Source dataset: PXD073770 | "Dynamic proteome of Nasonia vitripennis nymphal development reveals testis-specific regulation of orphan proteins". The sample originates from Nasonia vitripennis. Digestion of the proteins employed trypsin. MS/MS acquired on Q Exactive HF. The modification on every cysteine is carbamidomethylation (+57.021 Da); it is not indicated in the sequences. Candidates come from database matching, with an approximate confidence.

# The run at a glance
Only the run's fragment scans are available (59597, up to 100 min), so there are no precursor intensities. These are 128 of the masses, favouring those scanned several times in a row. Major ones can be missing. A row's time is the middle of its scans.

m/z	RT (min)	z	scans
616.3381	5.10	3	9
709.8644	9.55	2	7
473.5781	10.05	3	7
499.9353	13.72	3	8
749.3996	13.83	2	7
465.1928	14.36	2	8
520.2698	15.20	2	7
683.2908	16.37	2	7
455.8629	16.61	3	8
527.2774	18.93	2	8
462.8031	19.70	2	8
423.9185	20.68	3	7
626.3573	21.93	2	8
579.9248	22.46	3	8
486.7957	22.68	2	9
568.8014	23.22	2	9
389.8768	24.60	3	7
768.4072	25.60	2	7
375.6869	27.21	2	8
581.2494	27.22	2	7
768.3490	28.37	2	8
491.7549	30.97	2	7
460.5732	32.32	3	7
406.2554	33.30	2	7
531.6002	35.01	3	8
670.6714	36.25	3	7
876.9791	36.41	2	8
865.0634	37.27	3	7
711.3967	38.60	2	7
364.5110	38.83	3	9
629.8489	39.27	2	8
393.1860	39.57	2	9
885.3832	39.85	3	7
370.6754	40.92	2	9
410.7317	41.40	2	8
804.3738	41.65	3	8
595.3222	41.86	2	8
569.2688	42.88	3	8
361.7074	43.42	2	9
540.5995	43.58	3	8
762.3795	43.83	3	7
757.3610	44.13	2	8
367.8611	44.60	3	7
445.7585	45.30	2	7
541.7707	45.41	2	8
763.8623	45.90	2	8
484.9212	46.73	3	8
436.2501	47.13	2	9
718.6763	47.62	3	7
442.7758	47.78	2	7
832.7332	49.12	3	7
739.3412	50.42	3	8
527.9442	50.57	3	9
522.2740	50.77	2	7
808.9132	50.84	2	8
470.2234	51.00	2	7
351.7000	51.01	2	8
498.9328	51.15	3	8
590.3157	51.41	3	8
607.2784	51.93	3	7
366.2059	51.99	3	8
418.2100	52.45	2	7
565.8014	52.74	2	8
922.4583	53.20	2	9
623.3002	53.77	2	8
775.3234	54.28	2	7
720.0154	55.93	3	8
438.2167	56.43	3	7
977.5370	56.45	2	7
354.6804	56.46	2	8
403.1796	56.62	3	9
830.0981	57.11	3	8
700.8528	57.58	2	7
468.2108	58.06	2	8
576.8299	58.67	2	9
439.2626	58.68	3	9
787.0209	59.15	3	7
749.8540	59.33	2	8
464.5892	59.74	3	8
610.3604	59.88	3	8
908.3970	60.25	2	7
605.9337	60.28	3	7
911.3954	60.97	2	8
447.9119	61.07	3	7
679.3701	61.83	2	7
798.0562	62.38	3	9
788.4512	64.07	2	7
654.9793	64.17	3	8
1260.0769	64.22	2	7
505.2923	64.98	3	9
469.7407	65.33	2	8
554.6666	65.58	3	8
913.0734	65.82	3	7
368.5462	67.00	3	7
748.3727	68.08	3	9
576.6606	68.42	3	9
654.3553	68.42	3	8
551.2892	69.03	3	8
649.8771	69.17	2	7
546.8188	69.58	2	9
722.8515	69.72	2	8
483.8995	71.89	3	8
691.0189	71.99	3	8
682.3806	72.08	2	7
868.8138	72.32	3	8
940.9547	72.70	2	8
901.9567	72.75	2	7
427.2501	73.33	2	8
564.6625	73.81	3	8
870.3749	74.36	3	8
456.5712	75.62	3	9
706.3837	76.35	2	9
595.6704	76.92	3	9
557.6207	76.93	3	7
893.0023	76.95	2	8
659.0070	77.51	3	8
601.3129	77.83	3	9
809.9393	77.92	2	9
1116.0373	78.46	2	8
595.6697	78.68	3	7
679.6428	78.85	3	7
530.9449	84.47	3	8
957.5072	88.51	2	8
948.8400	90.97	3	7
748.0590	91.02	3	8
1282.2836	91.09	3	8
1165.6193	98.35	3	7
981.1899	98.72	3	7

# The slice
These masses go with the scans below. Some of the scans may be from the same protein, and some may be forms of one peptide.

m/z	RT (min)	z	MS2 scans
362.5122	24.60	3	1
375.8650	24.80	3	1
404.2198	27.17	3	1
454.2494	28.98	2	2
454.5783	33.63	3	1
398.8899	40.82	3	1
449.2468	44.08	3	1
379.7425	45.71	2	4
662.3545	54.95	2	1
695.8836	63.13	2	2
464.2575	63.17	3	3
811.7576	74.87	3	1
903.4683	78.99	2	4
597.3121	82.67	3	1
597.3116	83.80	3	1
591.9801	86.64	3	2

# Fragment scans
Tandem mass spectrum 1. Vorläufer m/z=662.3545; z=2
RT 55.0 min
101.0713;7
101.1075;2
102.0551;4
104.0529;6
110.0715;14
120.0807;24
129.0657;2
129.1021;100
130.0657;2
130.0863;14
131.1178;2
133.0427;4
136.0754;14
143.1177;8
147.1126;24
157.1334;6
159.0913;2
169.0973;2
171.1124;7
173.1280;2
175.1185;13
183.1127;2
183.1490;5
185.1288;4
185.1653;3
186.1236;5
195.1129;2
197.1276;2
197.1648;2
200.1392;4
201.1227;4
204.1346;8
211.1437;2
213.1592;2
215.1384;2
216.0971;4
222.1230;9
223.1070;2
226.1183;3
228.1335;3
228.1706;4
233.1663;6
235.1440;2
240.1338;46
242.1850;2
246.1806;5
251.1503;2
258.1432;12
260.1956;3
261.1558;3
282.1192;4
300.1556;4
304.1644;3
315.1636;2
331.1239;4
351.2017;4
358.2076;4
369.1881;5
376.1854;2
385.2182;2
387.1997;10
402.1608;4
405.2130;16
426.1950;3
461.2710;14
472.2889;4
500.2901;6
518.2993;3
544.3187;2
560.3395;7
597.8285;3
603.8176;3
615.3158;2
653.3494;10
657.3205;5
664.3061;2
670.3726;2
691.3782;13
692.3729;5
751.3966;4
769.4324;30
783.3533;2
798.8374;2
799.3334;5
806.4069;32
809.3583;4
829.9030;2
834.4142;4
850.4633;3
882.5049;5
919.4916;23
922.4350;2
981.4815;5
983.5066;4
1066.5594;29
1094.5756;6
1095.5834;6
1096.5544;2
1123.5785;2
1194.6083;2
Top candidate: EKFIDMVSQVK (prob. 0.99)
Protein: T-complex protein 1 subunit epsilon (100115898, A0A7M7G6V9)
Peak assignments: 147.1126 [y1], 246.1806 [y2], 461.2710 [y4], 560.3395 [y5], 691.3782 [y6], 806.4069 [y7], 919.4916 [y8], 1066.5594 [y9], 597.8285 [y10²⁺], 258.1432 [b2], 405.2130 [b3], 518.2993 [b4], 129.1021 [y1-H2O], 130.0863 [y1-NH3], 228.1706 [y2-H2O], 240.1338 [b2-H2O], 387.1997 [b3-H2O], 500.2901 [b4-H2O], 615.3158 [b5-H2O], 102.0551 [a1], 653.3494 [precursor-H2O²⁺], 200.1392 [internal QV-CO], 216.0971 [internal SQ], 228.1335 [internal QV], 315.1636 [internal VSQ], 376.1854 [internal FID], 101.0713 [Imm-Q], 101.1075 [Imm-K], 104.0529 [Imm-M], 120.0807 [Imm-F]

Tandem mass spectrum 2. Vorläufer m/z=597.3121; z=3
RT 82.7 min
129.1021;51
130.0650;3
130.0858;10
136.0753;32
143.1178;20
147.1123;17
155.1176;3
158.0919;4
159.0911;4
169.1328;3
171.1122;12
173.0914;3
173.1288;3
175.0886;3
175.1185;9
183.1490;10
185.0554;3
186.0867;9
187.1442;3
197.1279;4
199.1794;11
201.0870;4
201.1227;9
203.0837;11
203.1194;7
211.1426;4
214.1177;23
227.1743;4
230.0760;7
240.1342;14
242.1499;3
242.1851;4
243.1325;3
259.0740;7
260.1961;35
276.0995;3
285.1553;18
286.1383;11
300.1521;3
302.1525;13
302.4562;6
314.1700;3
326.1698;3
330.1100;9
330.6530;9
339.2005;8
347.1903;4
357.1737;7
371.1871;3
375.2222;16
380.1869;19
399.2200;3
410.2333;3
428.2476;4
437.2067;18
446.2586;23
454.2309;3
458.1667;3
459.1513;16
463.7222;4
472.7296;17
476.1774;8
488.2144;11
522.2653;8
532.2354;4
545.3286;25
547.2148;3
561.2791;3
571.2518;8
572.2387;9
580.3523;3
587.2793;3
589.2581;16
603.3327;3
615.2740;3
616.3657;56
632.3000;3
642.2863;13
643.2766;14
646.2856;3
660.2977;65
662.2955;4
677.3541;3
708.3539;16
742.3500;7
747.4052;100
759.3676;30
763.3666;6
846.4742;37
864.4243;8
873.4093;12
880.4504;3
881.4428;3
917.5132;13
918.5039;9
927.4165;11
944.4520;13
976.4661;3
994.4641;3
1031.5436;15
Top candidate: QM[Oxidation]AEIAVNAVMAVADLK (prob. 0.99)
Protein: T-complex protein 1 subunit epsilon (100115898, A0A7M7G6V9)
Peak assignments: 147.1123 [y1], 260.1961 [y2], 375.2222 [y3], 446.2586 [y4], 545.3286 [y5], 616.3657 [y6], 747.4052 [y7], 846.4742 [y8], 917.5132 [y9], 1031.5436 [y10], 276.0995 [b2], 476.1774 [b4], 589.2581 [b5], 660.2977 [b6], 759.3676 [b7], 873.4093 [b8], 944.4520 [b9], 129.1021 [y1-H2O], 130.0858 [y1-NH3], 242.1851 [y2-H2O], 428.2476 [y4-H2O], 259.0740 [b2-NH3], 330.1100 [b3-NH3], 458.1667 [b4-H2O], 459.1513 [b4-NH3], 571.2518 [b5-H2O], 572.2387 [b5-NH3], 642.2863 [b6-H2O], 643.2766 [b6-NH3], 742.3500 [b7-NH3], 880.4504 [b9-CH4SO], 927.4165 [b9-NH3], 632.3000 [a6], 143.1178 [internal AV-CO], 158.0919 [internal NA-CO], 171.1122 [internal AV], 173.0914 [internal AE-CO], 175.0886 [internal MA-CO], 186.0867 [internal NA], 201.0870 [internal AE], 203.0837 [internal MA], 214.1177 [internal VN], 242.1499 [internal AVA], 243.1325 [internal EI], 285.1553 [internal AVN], 286.1383 [internal VAD], 300.1521 [internal ADL], 302.1525 [internal AVM], 314.1700 [internal AEI], 357.1737 [internal AVAD], 399.2200 [internal VADL]

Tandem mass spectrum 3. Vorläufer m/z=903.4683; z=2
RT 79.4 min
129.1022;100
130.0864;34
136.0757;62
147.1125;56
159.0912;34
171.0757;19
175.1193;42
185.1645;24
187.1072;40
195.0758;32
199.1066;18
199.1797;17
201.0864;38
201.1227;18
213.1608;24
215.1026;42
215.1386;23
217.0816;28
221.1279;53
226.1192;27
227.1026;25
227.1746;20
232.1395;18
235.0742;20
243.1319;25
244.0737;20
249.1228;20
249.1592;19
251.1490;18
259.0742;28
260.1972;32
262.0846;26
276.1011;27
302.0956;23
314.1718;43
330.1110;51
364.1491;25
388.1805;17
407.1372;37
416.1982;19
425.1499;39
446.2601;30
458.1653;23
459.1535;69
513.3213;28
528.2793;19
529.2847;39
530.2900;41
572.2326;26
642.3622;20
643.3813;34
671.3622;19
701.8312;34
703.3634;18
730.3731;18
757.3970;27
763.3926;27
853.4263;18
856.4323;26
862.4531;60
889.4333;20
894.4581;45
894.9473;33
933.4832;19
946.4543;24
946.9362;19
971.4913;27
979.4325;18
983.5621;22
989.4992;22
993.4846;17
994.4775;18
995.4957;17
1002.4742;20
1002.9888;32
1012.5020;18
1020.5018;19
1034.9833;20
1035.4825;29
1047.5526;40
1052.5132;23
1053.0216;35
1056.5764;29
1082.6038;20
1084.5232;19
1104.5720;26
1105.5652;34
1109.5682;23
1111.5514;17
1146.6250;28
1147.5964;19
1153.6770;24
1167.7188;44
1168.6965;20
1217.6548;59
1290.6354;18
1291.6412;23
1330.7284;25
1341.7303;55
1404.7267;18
Against scan 2, the neutral mass is about 16.01 Da heavier. The peaks in common include that scan's b2, y1, y2 and y4. Shifted by that mass: that scan's y10 to 1047.5526.
Top candidate: QM[Oxidation]AEIAVNAVM[Oxidation]AVADLK (prob. 0.90)
Protein: T-complex protein 1 subunit epsilon (100115898, A0A7M7G6V9)
Peak assignments: 147.1125 [y1], 260.1972 [y2], 446.2601 [y4], 763.3926 [y7], 862.4531 [y8], 1047.5526 [y10], 1146.6250 [y11], 1217.6548 [y12], 1330.7284 [y13], 276.1011 [b2], 129.1022 [y1-H2O], 130.0864 [y1-NH3], 757.3970 [y15-NH3²⁺], 259.0742 [b2-NH3], 330.1110 [b3-NH3], 458.1653 [b4-H2O], 459.1535 [b4-NH3], 572.2326 [b5-NH3], 894.4581 [precursor-H2O²⁺], 894.9473 [precursor-NH3²⁺], 314.1718 [internal AEI]

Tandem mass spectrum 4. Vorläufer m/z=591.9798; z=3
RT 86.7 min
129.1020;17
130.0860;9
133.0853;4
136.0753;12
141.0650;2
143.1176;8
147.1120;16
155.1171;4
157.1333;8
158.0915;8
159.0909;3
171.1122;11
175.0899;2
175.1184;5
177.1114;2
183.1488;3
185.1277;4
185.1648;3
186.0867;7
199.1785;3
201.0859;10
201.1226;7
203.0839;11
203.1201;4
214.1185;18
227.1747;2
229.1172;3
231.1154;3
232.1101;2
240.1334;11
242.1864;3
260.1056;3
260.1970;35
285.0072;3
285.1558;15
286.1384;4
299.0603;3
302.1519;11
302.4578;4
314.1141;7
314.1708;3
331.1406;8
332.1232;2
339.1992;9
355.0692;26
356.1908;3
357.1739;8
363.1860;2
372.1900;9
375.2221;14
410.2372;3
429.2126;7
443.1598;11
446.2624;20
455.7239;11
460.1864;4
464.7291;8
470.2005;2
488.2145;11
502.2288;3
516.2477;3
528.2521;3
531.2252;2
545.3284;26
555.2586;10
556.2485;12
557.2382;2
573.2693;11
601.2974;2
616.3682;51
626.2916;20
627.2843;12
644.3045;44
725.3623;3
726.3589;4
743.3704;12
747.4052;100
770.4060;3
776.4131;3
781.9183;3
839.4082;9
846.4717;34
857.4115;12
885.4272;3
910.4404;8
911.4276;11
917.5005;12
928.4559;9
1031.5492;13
Against scan 2, this peptide measures about 16.00 Da lighter. Shared peaks include that scan's y3, y4, y5, y6, y7, y8, y9 and y10. Moved by the same mass: that scan's b2 to 260.1056, b4 to 460.1864, b5 to 573.2693, b6 to 644.3045, b7 to 743.3704.
Top candidate: QMAEIAVNAVMAVADLK (prob. 0.99)
Protein: T-complex protein 1 subunit epsilon (100115898, A0A7M7G6V9)
Peak assignments: 147.1120 [y1], 260.1970 [y2], 375.2221 [y3], 446.2624 [y4], 545.3284 [y5], 616.3682 [y6], 747.4052 [y7], 846.4717 [y8], 917.5005 [y9], 1031.5492 [y10], 260.1056 [b2], 331.1406 [b3], 460.1864 [b4], 573.2693 [b5], 644.3045 [b6], 743.3704 [b7], 857.4115 [b8], 928.4559 [b9], 129.1020 [y1-H2O], 130.0860 [y1-NH3], 242.1864 [y2-H2O], 314.1141 [b3-NH3], 443.1598 [b4-NH3], 555.2586 [b5-H2O], 556.2485 [b5-NH3], 626.2916 [b6-H2O], 627.2843 [b6-NH3], 725.3623 [b7-H2O], 726.3589 [b7-NH3], 839.4082 [b8-H2O], 910.4404 [b9-H2O], 911.4276 [b9-NH3], 232.1101 [a2], 143.1176 [internal AV-CO], 157.1333 [internal IA-CO], 158.0915 [internal NA-CO], 171.1122 [internal AV], 175.0899 [internal MA-CO], 185.1277 [internal IA], 186.0867 [internal NA], 201.0859 [internal AE], 201.1226 [internal DL-CO], 203.0839 [internal MA], 203.1201 [internal VM-CO], 214.1185 [internal VN], 229.1172 [internal DL], 231.1154 [internal VM], 285.1558 [internal AVN], 286.1384 [internal VAD], 302.1519 [internal AVM], 314.1708 [internal AEI], 356.1908 [internal AVNA], 357.1739 [internal AVAD]

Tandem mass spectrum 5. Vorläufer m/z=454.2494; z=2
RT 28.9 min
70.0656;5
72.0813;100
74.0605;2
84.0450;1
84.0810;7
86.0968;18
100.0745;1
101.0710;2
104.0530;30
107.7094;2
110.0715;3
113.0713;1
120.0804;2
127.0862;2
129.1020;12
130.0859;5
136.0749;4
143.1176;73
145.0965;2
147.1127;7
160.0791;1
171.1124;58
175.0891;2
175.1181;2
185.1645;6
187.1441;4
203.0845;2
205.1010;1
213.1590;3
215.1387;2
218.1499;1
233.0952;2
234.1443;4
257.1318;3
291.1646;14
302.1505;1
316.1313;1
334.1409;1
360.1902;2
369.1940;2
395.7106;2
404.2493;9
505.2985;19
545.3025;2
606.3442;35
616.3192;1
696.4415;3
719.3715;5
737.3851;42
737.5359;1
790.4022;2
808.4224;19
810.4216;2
Top candidate: VAMTTLGSK (prob. 0.99)
Protein: T-complex protein 1 subunit epsilon (100115898, A0A7M7G6V9)
Peak assignments: 147.1127 [y1], 234.1443 [y2], 291.1646 [y3], 404.2493 [y4], 505.2985 [y5], 606.3442 [y6], 737.3851 [y7], 369.1940 [y7²⁺], 808.4224 [y8], 171.1124 [b2], 302.1505 [b3], 129.1020 [y1-H2O], 130.0859 [y1-NH3], 719.3715 [y7-H2O], 360.1902 [y7-H2O²⁺], 395.7106 [y8-H2O²⁺], 143.1176 [a2], 175.0891 [internal AM-CO], 187.1441 [internal TL-CO], 203.0845 [internal AM], 205.1010 [internal MT-CO], 215.1387 [internal TL], 233.0952 [internal MT], 316.1313 [internal MTT-H2O], 334.1409 [internal MTT], 72.0813 [Imm-V], 74.0605 [Imm-T], 84.0810 [Imm-K-NH3], 86.0968 [Imm-L/I], 104.0530 [Imm-M]

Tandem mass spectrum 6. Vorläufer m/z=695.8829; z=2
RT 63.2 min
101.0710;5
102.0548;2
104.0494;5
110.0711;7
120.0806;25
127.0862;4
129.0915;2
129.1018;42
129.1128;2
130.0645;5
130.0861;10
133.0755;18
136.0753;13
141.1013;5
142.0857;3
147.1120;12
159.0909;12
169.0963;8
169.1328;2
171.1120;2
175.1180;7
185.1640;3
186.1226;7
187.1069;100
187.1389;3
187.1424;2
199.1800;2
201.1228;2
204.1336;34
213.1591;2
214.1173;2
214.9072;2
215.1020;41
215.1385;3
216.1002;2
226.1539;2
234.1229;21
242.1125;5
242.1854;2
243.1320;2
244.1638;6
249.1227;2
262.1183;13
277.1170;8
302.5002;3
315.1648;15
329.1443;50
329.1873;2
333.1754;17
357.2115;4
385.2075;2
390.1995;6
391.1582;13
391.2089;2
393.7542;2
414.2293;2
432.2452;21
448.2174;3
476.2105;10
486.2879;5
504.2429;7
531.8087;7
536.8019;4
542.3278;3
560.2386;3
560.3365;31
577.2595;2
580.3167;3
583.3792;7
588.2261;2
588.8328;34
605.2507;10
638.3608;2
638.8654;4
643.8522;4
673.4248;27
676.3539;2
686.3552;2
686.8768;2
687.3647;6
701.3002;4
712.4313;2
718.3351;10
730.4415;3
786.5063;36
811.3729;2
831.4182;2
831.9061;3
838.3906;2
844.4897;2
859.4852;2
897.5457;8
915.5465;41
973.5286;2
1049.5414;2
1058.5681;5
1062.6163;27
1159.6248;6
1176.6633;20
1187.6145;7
Top candidate: DVNFELIKVEGK (prob. 0.99)
Protein: T-complex protein 1 subunit epsilon (100115898, A0A7M7G6V9)
Peak assignments: 147.1120 [y1], 204.1336 [y2], 333.1754 [y3], 432.2452 [y4], 560.3365 [y5], 673.4248 [y6], 786.5063 [y7], 393.7542 [y7²⁺], 915.5465 [y8], 1062.6163 [y9], 531.8087 [y9²⁺], 1176.6633 [y10], 588.8328 [y10²⁺], 638.3608 [y11²⁺], 215.1020 [b2], 329.1443 [b3], 476.2105 [b4], 605.2507 [b5], 718.3351 [b6], 831.4182 [b7], 1058.5681 [b9], 1187.6145 [b10], 129.1018 [y1-H2O], 130.0861 [y1-NH3], 186.1226 [y2-H2O], 315.1648 [y3-H2O], 414.2293 [y4-H2O], 542.3278 [y5-H2O], 897.5457 [y8-H2O], 1159.6248 [y10-NH3], 580.3167 [y10-NH3²⁺], 588.2261 [b5-NH3], 701.3002 [b6-NH3], 187.1069 [a2], 448.2174 [a4], 577.2595 [a5], 686.8768 [precursor-H2O²⁺], 687.3647 [precursor-NH3²⁺], 214.1173 [internal VN], 215.1385 [internal EL-CO], 234.1229 [internal NF-CO], 242.1854 [internal IK], 243.1320 [internal EL], 249.1227 [internal FE-CO], 262.1183 [internal NF], 277.1170 [internal FE], 357.2115 [internal KVE], 390.1995 [internal FEL], 391.1582 [internal NFE], 504.2429 [internal NFEL], 102.0548 [Imm-E], 120.0806 [Imm-F]

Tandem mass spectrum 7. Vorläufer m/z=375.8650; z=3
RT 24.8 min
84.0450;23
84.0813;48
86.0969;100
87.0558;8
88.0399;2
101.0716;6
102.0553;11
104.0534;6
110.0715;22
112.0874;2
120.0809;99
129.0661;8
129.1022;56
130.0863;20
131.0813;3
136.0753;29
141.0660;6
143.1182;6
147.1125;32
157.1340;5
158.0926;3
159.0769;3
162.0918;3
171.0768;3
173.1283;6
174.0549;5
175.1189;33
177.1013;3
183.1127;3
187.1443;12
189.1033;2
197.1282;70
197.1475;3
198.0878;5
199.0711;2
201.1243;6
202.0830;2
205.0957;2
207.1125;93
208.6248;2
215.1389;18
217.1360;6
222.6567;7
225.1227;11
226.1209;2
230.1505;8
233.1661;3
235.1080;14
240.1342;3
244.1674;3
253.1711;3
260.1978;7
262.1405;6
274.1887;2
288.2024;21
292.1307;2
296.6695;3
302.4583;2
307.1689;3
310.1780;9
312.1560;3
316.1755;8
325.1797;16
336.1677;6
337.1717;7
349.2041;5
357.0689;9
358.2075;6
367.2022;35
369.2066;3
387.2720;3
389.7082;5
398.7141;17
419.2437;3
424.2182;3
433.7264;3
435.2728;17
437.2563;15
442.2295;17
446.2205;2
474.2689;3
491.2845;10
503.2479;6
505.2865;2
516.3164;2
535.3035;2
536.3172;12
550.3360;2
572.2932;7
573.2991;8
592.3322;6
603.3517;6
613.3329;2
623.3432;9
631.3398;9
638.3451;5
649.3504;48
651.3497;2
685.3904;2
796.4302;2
Top candidate: ELSFGTTKDK (prob. 0.99)
Protein: T-complex protein 1 subunit epsilon (100115898, A0A7M7G6V9)
Peak assignments: 147.1125 [y1], 262.1405 [y2], 491.2845 [y4], 592.3322 [y5], 296.6695 [y5²⁺], 649.3504 [y6], 325.1797 [y6²⁺], 796.4302 [y7], 398.7141 [y7²⁺], 442.2295 [y8²⁺], 129.1022 [y1-H2O], 130.0863 [y1-NH3], 631.3398 [y6-H2O], 316.1755 [y6-H2O²⁺], 389.7082 [y7-H2O²⁺], 225.1227 [b2-H2O], 312.1560 [b3-H2O], 424.2182 [b8-NH3²⁺], 102.0553 [a1], 215.1389 [a2], 292.1307 [internal SFG], 84.0450 [Imm-E-H2O], 84.0813 [Imm-K-NH3], 86.0969 [Imm-L/I], 88.0399 [Imm-D], 120.0809 [Imm-F]

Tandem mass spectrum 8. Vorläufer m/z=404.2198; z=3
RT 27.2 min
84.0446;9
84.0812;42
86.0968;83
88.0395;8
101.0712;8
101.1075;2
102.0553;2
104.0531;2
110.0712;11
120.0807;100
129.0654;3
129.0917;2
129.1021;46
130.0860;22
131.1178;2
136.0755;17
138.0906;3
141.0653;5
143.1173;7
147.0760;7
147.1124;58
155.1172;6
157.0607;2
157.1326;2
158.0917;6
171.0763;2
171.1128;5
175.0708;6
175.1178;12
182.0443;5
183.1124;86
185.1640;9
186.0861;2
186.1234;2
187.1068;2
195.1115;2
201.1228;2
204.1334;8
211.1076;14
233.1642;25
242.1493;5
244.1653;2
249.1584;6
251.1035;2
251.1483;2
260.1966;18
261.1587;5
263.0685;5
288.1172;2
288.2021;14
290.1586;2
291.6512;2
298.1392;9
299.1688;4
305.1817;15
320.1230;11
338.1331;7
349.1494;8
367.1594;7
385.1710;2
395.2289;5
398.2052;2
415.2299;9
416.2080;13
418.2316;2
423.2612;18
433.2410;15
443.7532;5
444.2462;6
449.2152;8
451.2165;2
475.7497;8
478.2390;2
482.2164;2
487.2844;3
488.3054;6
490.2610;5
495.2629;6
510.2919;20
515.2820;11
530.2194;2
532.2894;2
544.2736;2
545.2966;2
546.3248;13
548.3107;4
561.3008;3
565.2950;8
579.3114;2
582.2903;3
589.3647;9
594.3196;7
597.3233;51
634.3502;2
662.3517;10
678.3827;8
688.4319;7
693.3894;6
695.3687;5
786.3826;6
Top candidate: FIDM[Oxidation]VSQVKK (prob. 0.95)
Protein: T-complex protein 1 subunit epsilon (100115898, A0A7M7G6V9)
Peak assignments: 147.1124 [y1], 589.3647 [y5], 688.4319 [y6], 475.7497 [y8²⁺], 532.2894 [y9²⁺], 261.1587 [b2], 129.1021 [y1-H2O], 130.0860 [y1-NH3], 443.7532 [y8-CH4SO²⁺], 233.1642 [a2], 84.0446 [Imm-Q-NH3], 84.0812 [Imm-K-NH3], 86.0968 [Imm-L/I], 88.0395 [Imm-D], 101.0712 [Imm-Q], 101.1075 [Imm-K], 104.0531 [Imm-M], 120.0807 [Imm-F]
Likely also present: KVSEAFIQTGK [z=3] - 204.1334 [y2], 305.1817 [y3], 433.2410 [y4], 444.2462 [b4], 515.2820 [b5], 546.3248 [y5], 662.3517 [b6], 693.3894 [y6]

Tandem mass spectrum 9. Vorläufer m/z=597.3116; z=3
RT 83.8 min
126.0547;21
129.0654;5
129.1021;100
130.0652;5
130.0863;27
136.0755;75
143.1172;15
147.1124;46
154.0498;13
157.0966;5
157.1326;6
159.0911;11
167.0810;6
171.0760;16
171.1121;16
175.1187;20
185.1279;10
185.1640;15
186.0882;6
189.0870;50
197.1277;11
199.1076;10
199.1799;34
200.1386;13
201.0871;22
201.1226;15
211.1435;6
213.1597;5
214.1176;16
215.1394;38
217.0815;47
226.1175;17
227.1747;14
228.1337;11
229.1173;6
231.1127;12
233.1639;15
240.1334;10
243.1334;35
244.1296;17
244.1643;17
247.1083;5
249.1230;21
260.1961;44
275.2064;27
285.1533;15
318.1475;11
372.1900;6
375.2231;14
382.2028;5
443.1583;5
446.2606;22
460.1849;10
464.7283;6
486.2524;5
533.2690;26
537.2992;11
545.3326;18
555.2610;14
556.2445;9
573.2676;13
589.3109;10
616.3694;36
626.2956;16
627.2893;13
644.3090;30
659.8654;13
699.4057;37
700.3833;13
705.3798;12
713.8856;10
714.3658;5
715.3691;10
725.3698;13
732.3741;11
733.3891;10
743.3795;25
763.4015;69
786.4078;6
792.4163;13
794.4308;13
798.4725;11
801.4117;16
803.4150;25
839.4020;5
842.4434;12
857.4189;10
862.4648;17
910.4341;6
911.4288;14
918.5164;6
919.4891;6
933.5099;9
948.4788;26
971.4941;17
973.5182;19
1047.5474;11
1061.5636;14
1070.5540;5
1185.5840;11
The same precursor as scan 2. A modification may sit on another residue here, which would move the fragments between the two sites. The peaks in common include scan 2's y1, y2, y3, y4, y5 and y6.
Top candidate: QMAEIAVNAVM[Oxidation]AVADLK (prob. 0.99)
Protein: T-complex protein 1 subunit epsilon (100115898, A0A7M7G6V9)
Peak assignments: 147.1124 [y1], 260.1961 [y2], 375.2231 [y3], 446.2606 [y4], 545.3326 [y5], 616.3694 [y6], 763.4015 [y7], 382.2028 [y7²⁺], 862.4648 [y8], 933.5099 [y9], 1047.5474 [y10], 460.1849 [b4], 573.2676 [b5], 644.3090 [b6], 743.3795 [b7], 857.4189 [b8], 129.1021 [y1-H2O], 130.0863 [y1-NH3], 699.4057 [y7-CH4SO], 798.4725 [y8-CH4SO], 443.1583 [b4-NH3], 555.2610 [b5-H2O], 556.2445 [b5-NH3], 626.2956 [b6-H2O], 627.2893 [b6-NH3], 725.3698 [b7-H2O], 839.4020 [b8-H2O], 910.4341 [b9-H2O], 911.4288 [b9-NH3], 285.1533 [internal AVN], 318.1475 [internal AVM[Oxidation]]

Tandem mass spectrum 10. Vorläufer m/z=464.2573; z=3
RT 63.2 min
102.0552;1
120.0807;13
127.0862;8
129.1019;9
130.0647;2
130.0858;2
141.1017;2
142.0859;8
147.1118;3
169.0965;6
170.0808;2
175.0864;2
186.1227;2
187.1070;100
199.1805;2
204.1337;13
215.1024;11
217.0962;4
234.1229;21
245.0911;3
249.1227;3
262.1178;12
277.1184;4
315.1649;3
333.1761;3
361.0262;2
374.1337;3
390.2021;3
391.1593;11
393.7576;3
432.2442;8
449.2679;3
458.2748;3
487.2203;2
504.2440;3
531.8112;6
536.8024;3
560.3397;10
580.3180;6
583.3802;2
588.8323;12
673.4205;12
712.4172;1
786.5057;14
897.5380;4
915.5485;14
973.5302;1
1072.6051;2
The same neutral mass as scan 6, in a different charge state and at about the same time. Shared peaks include scan 6's y4, y5, y6, y7, y7²⁺, y8, y9²⁺ and y10²⁺.
Top candidate: DVNFELIKVEGK (prob. 0.99)
Protein: T-complex protein 1 subunit epsilon (100115898, A0A7M7G6V9)
Peak assignments: 147.1118 [y1], 204.1337 [y2], 333.1761 [y3], 432.2442 [y4], 560.3397 [y5], 673.4205 [y6], 786.5057 [y7], 393.7576 [y7²⁺], 915.5485 [y8], 458.2748 [y8²⁺], 531.8112 [y9²⁺], 588.8323 [y10²⁺], 215.1024 [b2], 129.1019 [y1-H2O], 130.0858 [y1-NH3], 186.1227 [y2-H2O], 315.1649 [y3-H2O], 897.5380 [y8-H2O], 449.2679 [y8-H2O²⁺], 580.3180 [y10-NH3²⁺], 187.1070 [a2], 234.1229 [internal NF-CO], 249.1227 [internal FE-CO], 262.1178 [internal NF], 277.1184 [internal FE], 390.2021 [internal FEL], 391.1593 [internal NFE], 504.2440 [internal NFEL], 102.0552 [Imm-E], 120.0807 [Imm-F]

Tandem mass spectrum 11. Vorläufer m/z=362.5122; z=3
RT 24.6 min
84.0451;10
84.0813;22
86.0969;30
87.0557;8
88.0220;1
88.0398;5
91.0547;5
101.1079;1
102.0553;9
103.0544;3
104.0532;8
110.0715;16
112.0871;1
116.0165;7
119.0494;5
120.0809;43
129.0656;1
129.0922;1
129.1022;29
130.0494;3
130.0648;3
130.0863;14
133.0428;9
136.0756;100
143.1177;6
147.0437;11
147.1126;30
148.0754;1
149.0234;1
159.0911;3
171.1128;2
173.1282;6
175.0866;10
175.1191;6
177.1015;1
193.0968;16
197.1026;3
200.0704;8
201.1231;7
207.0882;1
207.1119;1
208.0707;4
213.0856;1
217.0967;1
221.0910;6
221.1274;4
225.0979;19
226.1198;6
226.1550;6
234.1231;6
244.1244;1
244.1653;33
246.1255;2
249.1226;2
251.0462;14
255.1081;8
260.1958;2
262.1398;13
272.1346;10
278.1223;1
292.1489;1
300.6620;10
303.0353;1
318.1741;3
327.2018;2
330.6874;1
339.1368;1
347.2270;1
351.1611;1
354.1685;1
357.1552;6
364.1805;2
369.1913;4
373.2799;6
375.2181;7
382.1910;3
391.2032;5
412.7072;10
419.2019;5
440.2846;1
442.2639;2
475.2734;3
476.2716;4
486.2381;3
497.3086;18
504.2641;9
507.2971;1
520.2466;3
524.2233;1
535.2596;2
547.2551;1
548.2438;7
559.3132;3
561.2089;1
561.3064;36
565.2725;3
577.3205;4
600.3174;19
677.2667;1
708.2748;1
Top candidate: NFSHPQMPK (prob. 0.99)
Protein: T-complex protein 1 subunit epsilon (100115898, A0A7M7G6V9)
Peak assignments: 147.1126 [y1], 244.1653 [y2], 600.3174 [y5], 300.6620 [y5²⁺], 369.1913 [y6²⁺], 412.7072 [y7²⁺], 486.2381 [y8²⁺], 129.1022 [y1-H2O], 130.0863 [y1-NH3], 226.1550 [y2-H2O], 292.1489 [y5-NH3²⁺], 87.0557 [a1], 234.1231 [a2], 84.0451 [Imm-Q-NH3], 84.0813 [Imm-K-NH3], 101.1079 [Imm-K], 104.0532 [Imm-M], 110.0715 [Imm-H], 120.0809 [Imm-F]

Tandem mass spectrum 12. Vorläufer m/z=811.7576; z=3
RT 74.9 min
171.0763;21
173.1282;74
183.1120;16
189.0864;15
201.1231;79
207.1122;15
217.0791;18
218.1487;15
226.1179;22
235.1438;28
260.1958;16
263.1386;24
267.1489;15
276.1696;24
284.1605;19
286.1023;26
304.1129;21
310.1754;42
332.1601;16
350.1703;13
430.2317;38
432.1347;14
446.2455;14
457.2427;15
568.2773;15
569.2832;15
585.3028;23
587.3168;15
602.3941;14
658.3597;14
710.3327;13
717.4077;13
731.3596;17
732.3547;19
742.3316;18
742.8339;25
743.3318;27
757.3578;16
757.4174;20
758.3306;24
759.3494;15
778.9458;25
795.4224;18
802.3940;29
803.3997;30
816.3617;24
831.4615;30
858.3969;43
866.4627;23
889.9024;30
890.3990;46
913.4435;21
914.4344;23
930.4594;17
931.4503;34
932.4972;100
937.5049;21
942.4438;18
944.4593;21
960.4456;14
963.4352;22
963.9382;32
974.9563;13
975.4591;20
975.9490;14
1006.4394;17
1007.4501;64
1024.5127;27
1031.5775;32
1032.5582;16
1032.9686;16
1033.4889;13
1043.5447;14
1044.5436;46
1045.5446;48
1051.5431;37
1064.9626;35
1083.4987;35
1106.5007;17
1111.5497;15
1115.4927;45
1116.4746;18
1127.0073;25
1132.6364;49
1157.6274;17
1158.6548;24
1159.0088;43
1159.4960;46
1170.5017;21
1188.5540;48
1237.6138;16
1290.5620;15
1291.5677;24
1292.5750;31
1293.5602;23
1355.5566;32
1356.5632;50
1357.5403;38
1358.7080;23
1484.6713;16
Top candidate: GLDKLMVSGDGDITVTNDGATILK (prob. 0.90)
Protein: T-complex protein 1 subunit epsilon (100115898, A0A7M7G6V9)
Peak assignments: 260.1958 [y2], 602.3941 [y6], 717.4077 [y7], 831.4615 [y8], 932.4972 [y9], 1031.5775 [y10], 1132.6364 [y11], 658.3597 [b6], 757.4174 [b7], 1188.5540 [b12]

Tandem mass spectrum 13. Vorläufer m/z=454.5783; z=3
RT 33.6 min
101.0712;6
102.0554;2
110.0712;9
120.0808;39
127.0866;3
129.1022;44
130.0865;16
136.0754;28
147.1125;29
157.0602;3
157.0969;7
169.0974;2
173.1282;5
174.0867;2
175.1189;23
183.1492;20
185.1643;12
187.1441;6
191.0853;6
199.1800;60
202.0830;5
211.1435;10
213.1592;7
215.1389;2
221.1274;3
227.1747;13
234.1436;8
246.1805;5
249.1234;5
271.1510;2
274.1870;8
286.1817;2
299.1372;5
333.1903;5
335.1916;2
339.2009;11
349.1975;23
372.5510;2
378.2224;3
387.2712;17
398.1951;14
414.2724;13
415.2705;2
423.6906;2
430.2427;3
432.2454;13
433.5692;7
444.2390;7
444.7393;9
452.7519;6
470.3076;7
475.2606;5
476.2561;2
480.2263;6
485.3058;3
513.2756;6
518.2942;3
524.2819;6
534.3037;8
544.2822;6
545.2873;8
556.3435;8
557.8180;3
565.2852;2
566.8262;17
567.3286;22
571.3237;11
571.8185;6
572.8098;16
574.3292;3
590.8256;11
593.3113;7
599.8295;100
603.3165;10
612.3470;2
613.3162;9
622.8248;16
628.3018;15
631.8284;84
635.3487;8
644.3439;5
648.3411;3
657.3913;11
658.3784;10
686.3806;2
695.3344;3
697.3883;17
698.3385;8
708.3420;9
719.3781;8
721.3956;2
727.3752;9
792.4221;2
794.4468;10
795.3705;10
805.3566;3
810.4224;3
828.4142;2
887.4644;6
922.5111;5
Top candidate: VGGRLEDTM[Oxidation]LVR (prob. 0.99)
Protein: T-complex protein 1 subunit epsilon (100115898, A0A7M7G6V9)
Peak assignments: 175.1189 [y1], 274.1870 [y2], 387.2712 [y3], 534.3037 [y4], 635.3487 [y5], 603.3165 [y10²⁺], 631.8284 [y11²⁺], 157.0969 [b2], 612.3470 [b6], 727.3752 [b7], 828.4142 [b8], 470.3076 [y4-CH4SO], 686.3806 [y6-CH4SO], 599.8295 [y11-CH4SO²⁺], 622.8248 [y11-H2O²⁺], 810.4224 [b8-H2O], 129.1022 [a2], 271.1510 [internal GGR], 102.0554 [Imm-E]
Likely also present: IIPIQHTAAPAVK [z=3] - 147.1125 [y1], 227.1747 [b2], 246.1805 [y2], 414.2724 [y4], 485.3058 [y5], 556.3435 [y6], 657.3913 [y7], 794.4468 [y8], 922.5111 [y9]

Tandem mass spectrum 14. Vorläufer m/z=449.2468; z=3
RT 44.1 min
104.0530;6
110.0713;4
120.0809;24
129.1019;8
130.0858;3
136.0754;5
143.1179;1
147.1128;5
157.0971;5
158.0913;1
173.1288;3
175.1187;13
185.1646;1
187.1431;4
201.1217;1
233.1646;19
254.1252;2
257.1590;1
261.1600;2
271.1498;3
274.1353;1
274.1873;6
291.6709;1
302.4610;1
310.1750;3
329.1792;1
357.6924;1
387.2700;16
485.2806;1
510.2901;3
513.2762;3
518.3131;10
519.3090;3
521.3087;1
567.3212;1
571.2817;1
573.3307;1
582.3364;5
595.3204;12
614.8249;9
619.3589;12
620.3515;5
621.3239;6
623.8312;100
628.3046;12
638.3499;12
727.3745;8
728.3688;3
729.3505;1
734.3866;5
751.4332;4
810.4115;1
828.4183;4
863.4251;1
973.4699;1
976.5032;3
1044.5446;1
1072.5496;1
Relative to scan 13, this peptide measures about 15.99 Da lighter. Recurring here: scan 13's b2, b7, b8, y1, y2 and y3. Shifted by that mass, divided by the ion's charge: scan 13's y4 to 518.3131, y5 to 619.3589, y10²⁺ to 595.3204, y11²⁺ to 623.8312.
Top candidate: VGGRLEDTMLVR (prob. 0.99)
Protein: T-complex protein 1 subunit epsilon (100115898, A0A7M7G6V9)
Peak assignments: 175.1187 [y1], 274.1873 [y2], 387.2700 [y3], 518.3131 [y4], 619.3589 [y5], 734.3866 [y6], 863.4251 [y7], 976.5032 [y8], 595.3204 [y10²⁺], 623.8312 [y11²⁺], 157.0971 [b2], 727.3745 [b7], 828.4183 [b8], 1072.5496 [b10], 158.0913 [y1-NH3], 257.1590 [y2-NH3], 614.8249 [y11-H2O²⁺], 810.4115 [b8-H2O], 129.1019 [a2], 1044.5446 [a10], 271.1498 [internal GGR], 104.0530 [Imm-M]

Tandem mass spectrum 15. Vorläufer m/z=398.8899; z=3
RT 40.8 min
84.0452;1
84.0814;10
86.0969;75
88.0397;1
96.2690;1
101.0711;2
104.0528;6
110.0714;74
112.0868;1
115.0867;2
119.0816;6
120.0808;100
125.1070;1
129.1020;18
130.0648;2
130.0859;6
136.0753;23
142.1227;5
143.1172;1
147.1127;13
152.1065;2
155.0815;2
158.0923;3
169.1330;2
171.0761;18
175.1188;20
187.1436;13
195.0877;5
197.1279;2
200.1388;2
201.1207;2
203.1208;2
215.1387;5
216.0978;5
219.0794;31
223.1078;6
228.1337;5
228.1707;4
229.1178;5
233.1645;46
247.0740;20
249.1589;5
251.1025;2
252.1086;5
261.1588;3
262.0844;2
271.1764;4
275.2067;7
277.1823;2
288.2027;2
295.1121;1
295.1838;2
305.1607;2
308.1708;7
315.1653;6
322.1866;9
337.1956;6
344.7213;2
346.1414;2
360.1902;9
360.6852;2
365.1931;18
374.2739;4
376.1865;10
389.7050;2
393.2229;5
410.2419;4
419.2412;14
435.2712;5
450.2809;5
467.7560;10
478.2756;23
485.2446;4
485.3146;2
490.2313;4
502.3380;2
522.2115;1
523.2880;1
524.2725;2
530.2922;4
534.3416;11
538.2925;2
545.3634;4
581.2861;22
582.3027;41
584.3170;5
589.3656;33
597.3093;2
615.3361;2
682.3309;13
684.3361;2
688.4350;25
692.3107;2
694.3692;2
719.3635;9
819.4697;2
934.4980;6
Relative to scan 8, this peptide measures about 15.99 Da lighter. The peaks in common include scan 8's b2, y1, y5 and y6. Moved by the same mass, divided by the ion's charge: that scan's y8²⁺ to 467.7560.
Top candidate: FIDMVSQVKK (prob. 0.99)
Protein: T-complex protein 1 subunit epsilon (100115898, A0A7M7G6V9)
Peak assignments: 147.1127 [y1], 275.2067 [y2], 374.2739 [y3], 502.3380 [y4], 589.3656 [y5], 295.1838 [y5²⁺], 688.4350 [y6], 344.7213 [y6²⁺], 819.4697 [y7], 410.2419 [y7²⁺], 934.4980 [y8], 467.7560 [y8²⁺], 261.1588 [b2], 376.1865 [b3], 129.1020 [y1-H2O], 130.0859 [y1-NH3], 485.3146 [y4-NH3], 233.1645 [a2], 315.1653 [internal VSQ], 346.1414 [internal DMV], 84.0452 [Imm-Q-NH3], 84.0814 [Imm-K-NH3], 86.0969 [Imm-L/I], 88.0397 [Imm-D], 101.0711 [Imm-Q], 104.0528 [Imm-M], 120.0808 [Imm-F]

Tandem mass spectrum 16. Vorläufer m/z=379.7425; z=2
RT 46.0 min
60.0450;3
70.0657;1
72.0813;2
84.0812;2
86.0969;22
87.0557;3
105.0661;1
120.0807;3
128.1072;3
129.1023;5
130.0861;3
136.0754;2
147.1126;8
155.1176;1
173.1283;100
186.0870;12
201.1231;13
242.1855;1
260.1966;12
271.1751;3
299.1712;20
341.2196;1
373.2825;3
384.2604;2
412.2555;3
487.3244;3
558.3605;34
Top candidate: SIANILK (prob. 0.99)
Protein: T-complex protein 1 subunit epsilon (100115898, A0A7M7G6V9)
Peak assignments: 147.1126 [y1], 260.1966 [y2], 373.2825 [y3], 487.3244 [y4], 558.3605 [y5], 201.1231 [b2], 129.1023 [y1-H2O], 130.0861 [y1-NH3], 242.1855 [y2-H2O], 60.0450 [a1], 173.1283 [a2], 186.0870 [internal AN], 299.1712 [internal IAN], 341.2196 [internal NIL], 412.2555 [internal IANI], 84.0812 [Imm-K-NH3], 86.0969 [Imm-L/I], 87.0557 [Imm-N]

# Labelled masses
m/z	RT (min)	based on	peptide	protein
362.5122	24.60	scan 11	NFSHPQMPK	T-complex protein 1 subunit epsilon (A0A7M7G6V9)
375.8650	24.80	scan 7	ELSFGTTKDK	T-complex protein 1 subunit epsilon (A0A7M7G6V9)
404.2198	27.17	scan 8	FIDM[Oxidation]VSQVKK	T-complex protein 1 subunit epsilon (A0A7M7G6V9)
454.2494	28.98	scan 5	VAMTTLGSK	T-complex protein 1 subunit epsilon (A0A7M7G6V9)
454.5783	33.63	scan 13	VGGRLEDTM[Oxidation]LVR	T-complex protein 1 subunit epsilon (A0A7M7G6V9)
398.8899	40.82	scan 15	FIDMVSQVKK	T-complex protein 1 subunit epsilon (A0A7M7G6V9)
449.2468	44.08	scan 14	VGGRLEDTMLVR	T-complex protein 1 subunit epsilon (A0A7M7G6V9)
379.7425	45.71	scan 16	SIANILK	T-complex protein 1 subunit epsilon (A0A7M7G6V9)
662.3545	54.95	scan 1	EKFIDMVSQVK	T-complex protein 1 subunit epsilon (A0A7M7G6V9)
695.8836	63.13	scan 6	DVNFELIKVEGK	T-complex protein 1 subunit epsilon (A0A7M7G6V9)
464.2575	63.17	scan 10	DVNFELIKVEGK	T-complex protein 1 subunit epsilon (A0A7M7G6V9)
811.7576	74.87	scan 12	GLDKLMVSGDGDITVTNDGATILK	T-complex protein 1 subunit epsilon (A0A7M7G6V9)
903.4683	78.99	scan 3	QM[Oxidation]AEIAVNAVM[Oxidation]AVADLK	T-complex protein 1 subunit epsilon (A0A7M7G6V9)
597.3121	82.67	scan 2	QM[Oxidation]AEIAVNAVMAVADLK	T-complex protein 1 subunit epsilon (A0A7M7G6V9)
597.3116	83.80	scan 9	QMAEIAVNAVM[Oxidation]AVADLK	T-complex protein 1 subunit epsilon (A0A7M7G6V9)
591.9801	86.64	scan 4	QMAEIAVNAVMAVADLK	T-complex protein 1 subunit epsilon (A0A7M7G6V9)

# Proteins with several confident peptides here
- Scans 1, 2, 3, 4, 5, 6, 7, 8, 9, 10, 11, 12, 13, 14, 15 and 16: 10 peptides of T-complex protein 1 subunit epsilon (100115898, A0A7M7G6V9). These scans cover residues 44-50, 57-80, 169-177, 185-201, 204-227, 234-242, 284-295 and 362-371 of its 542 residues.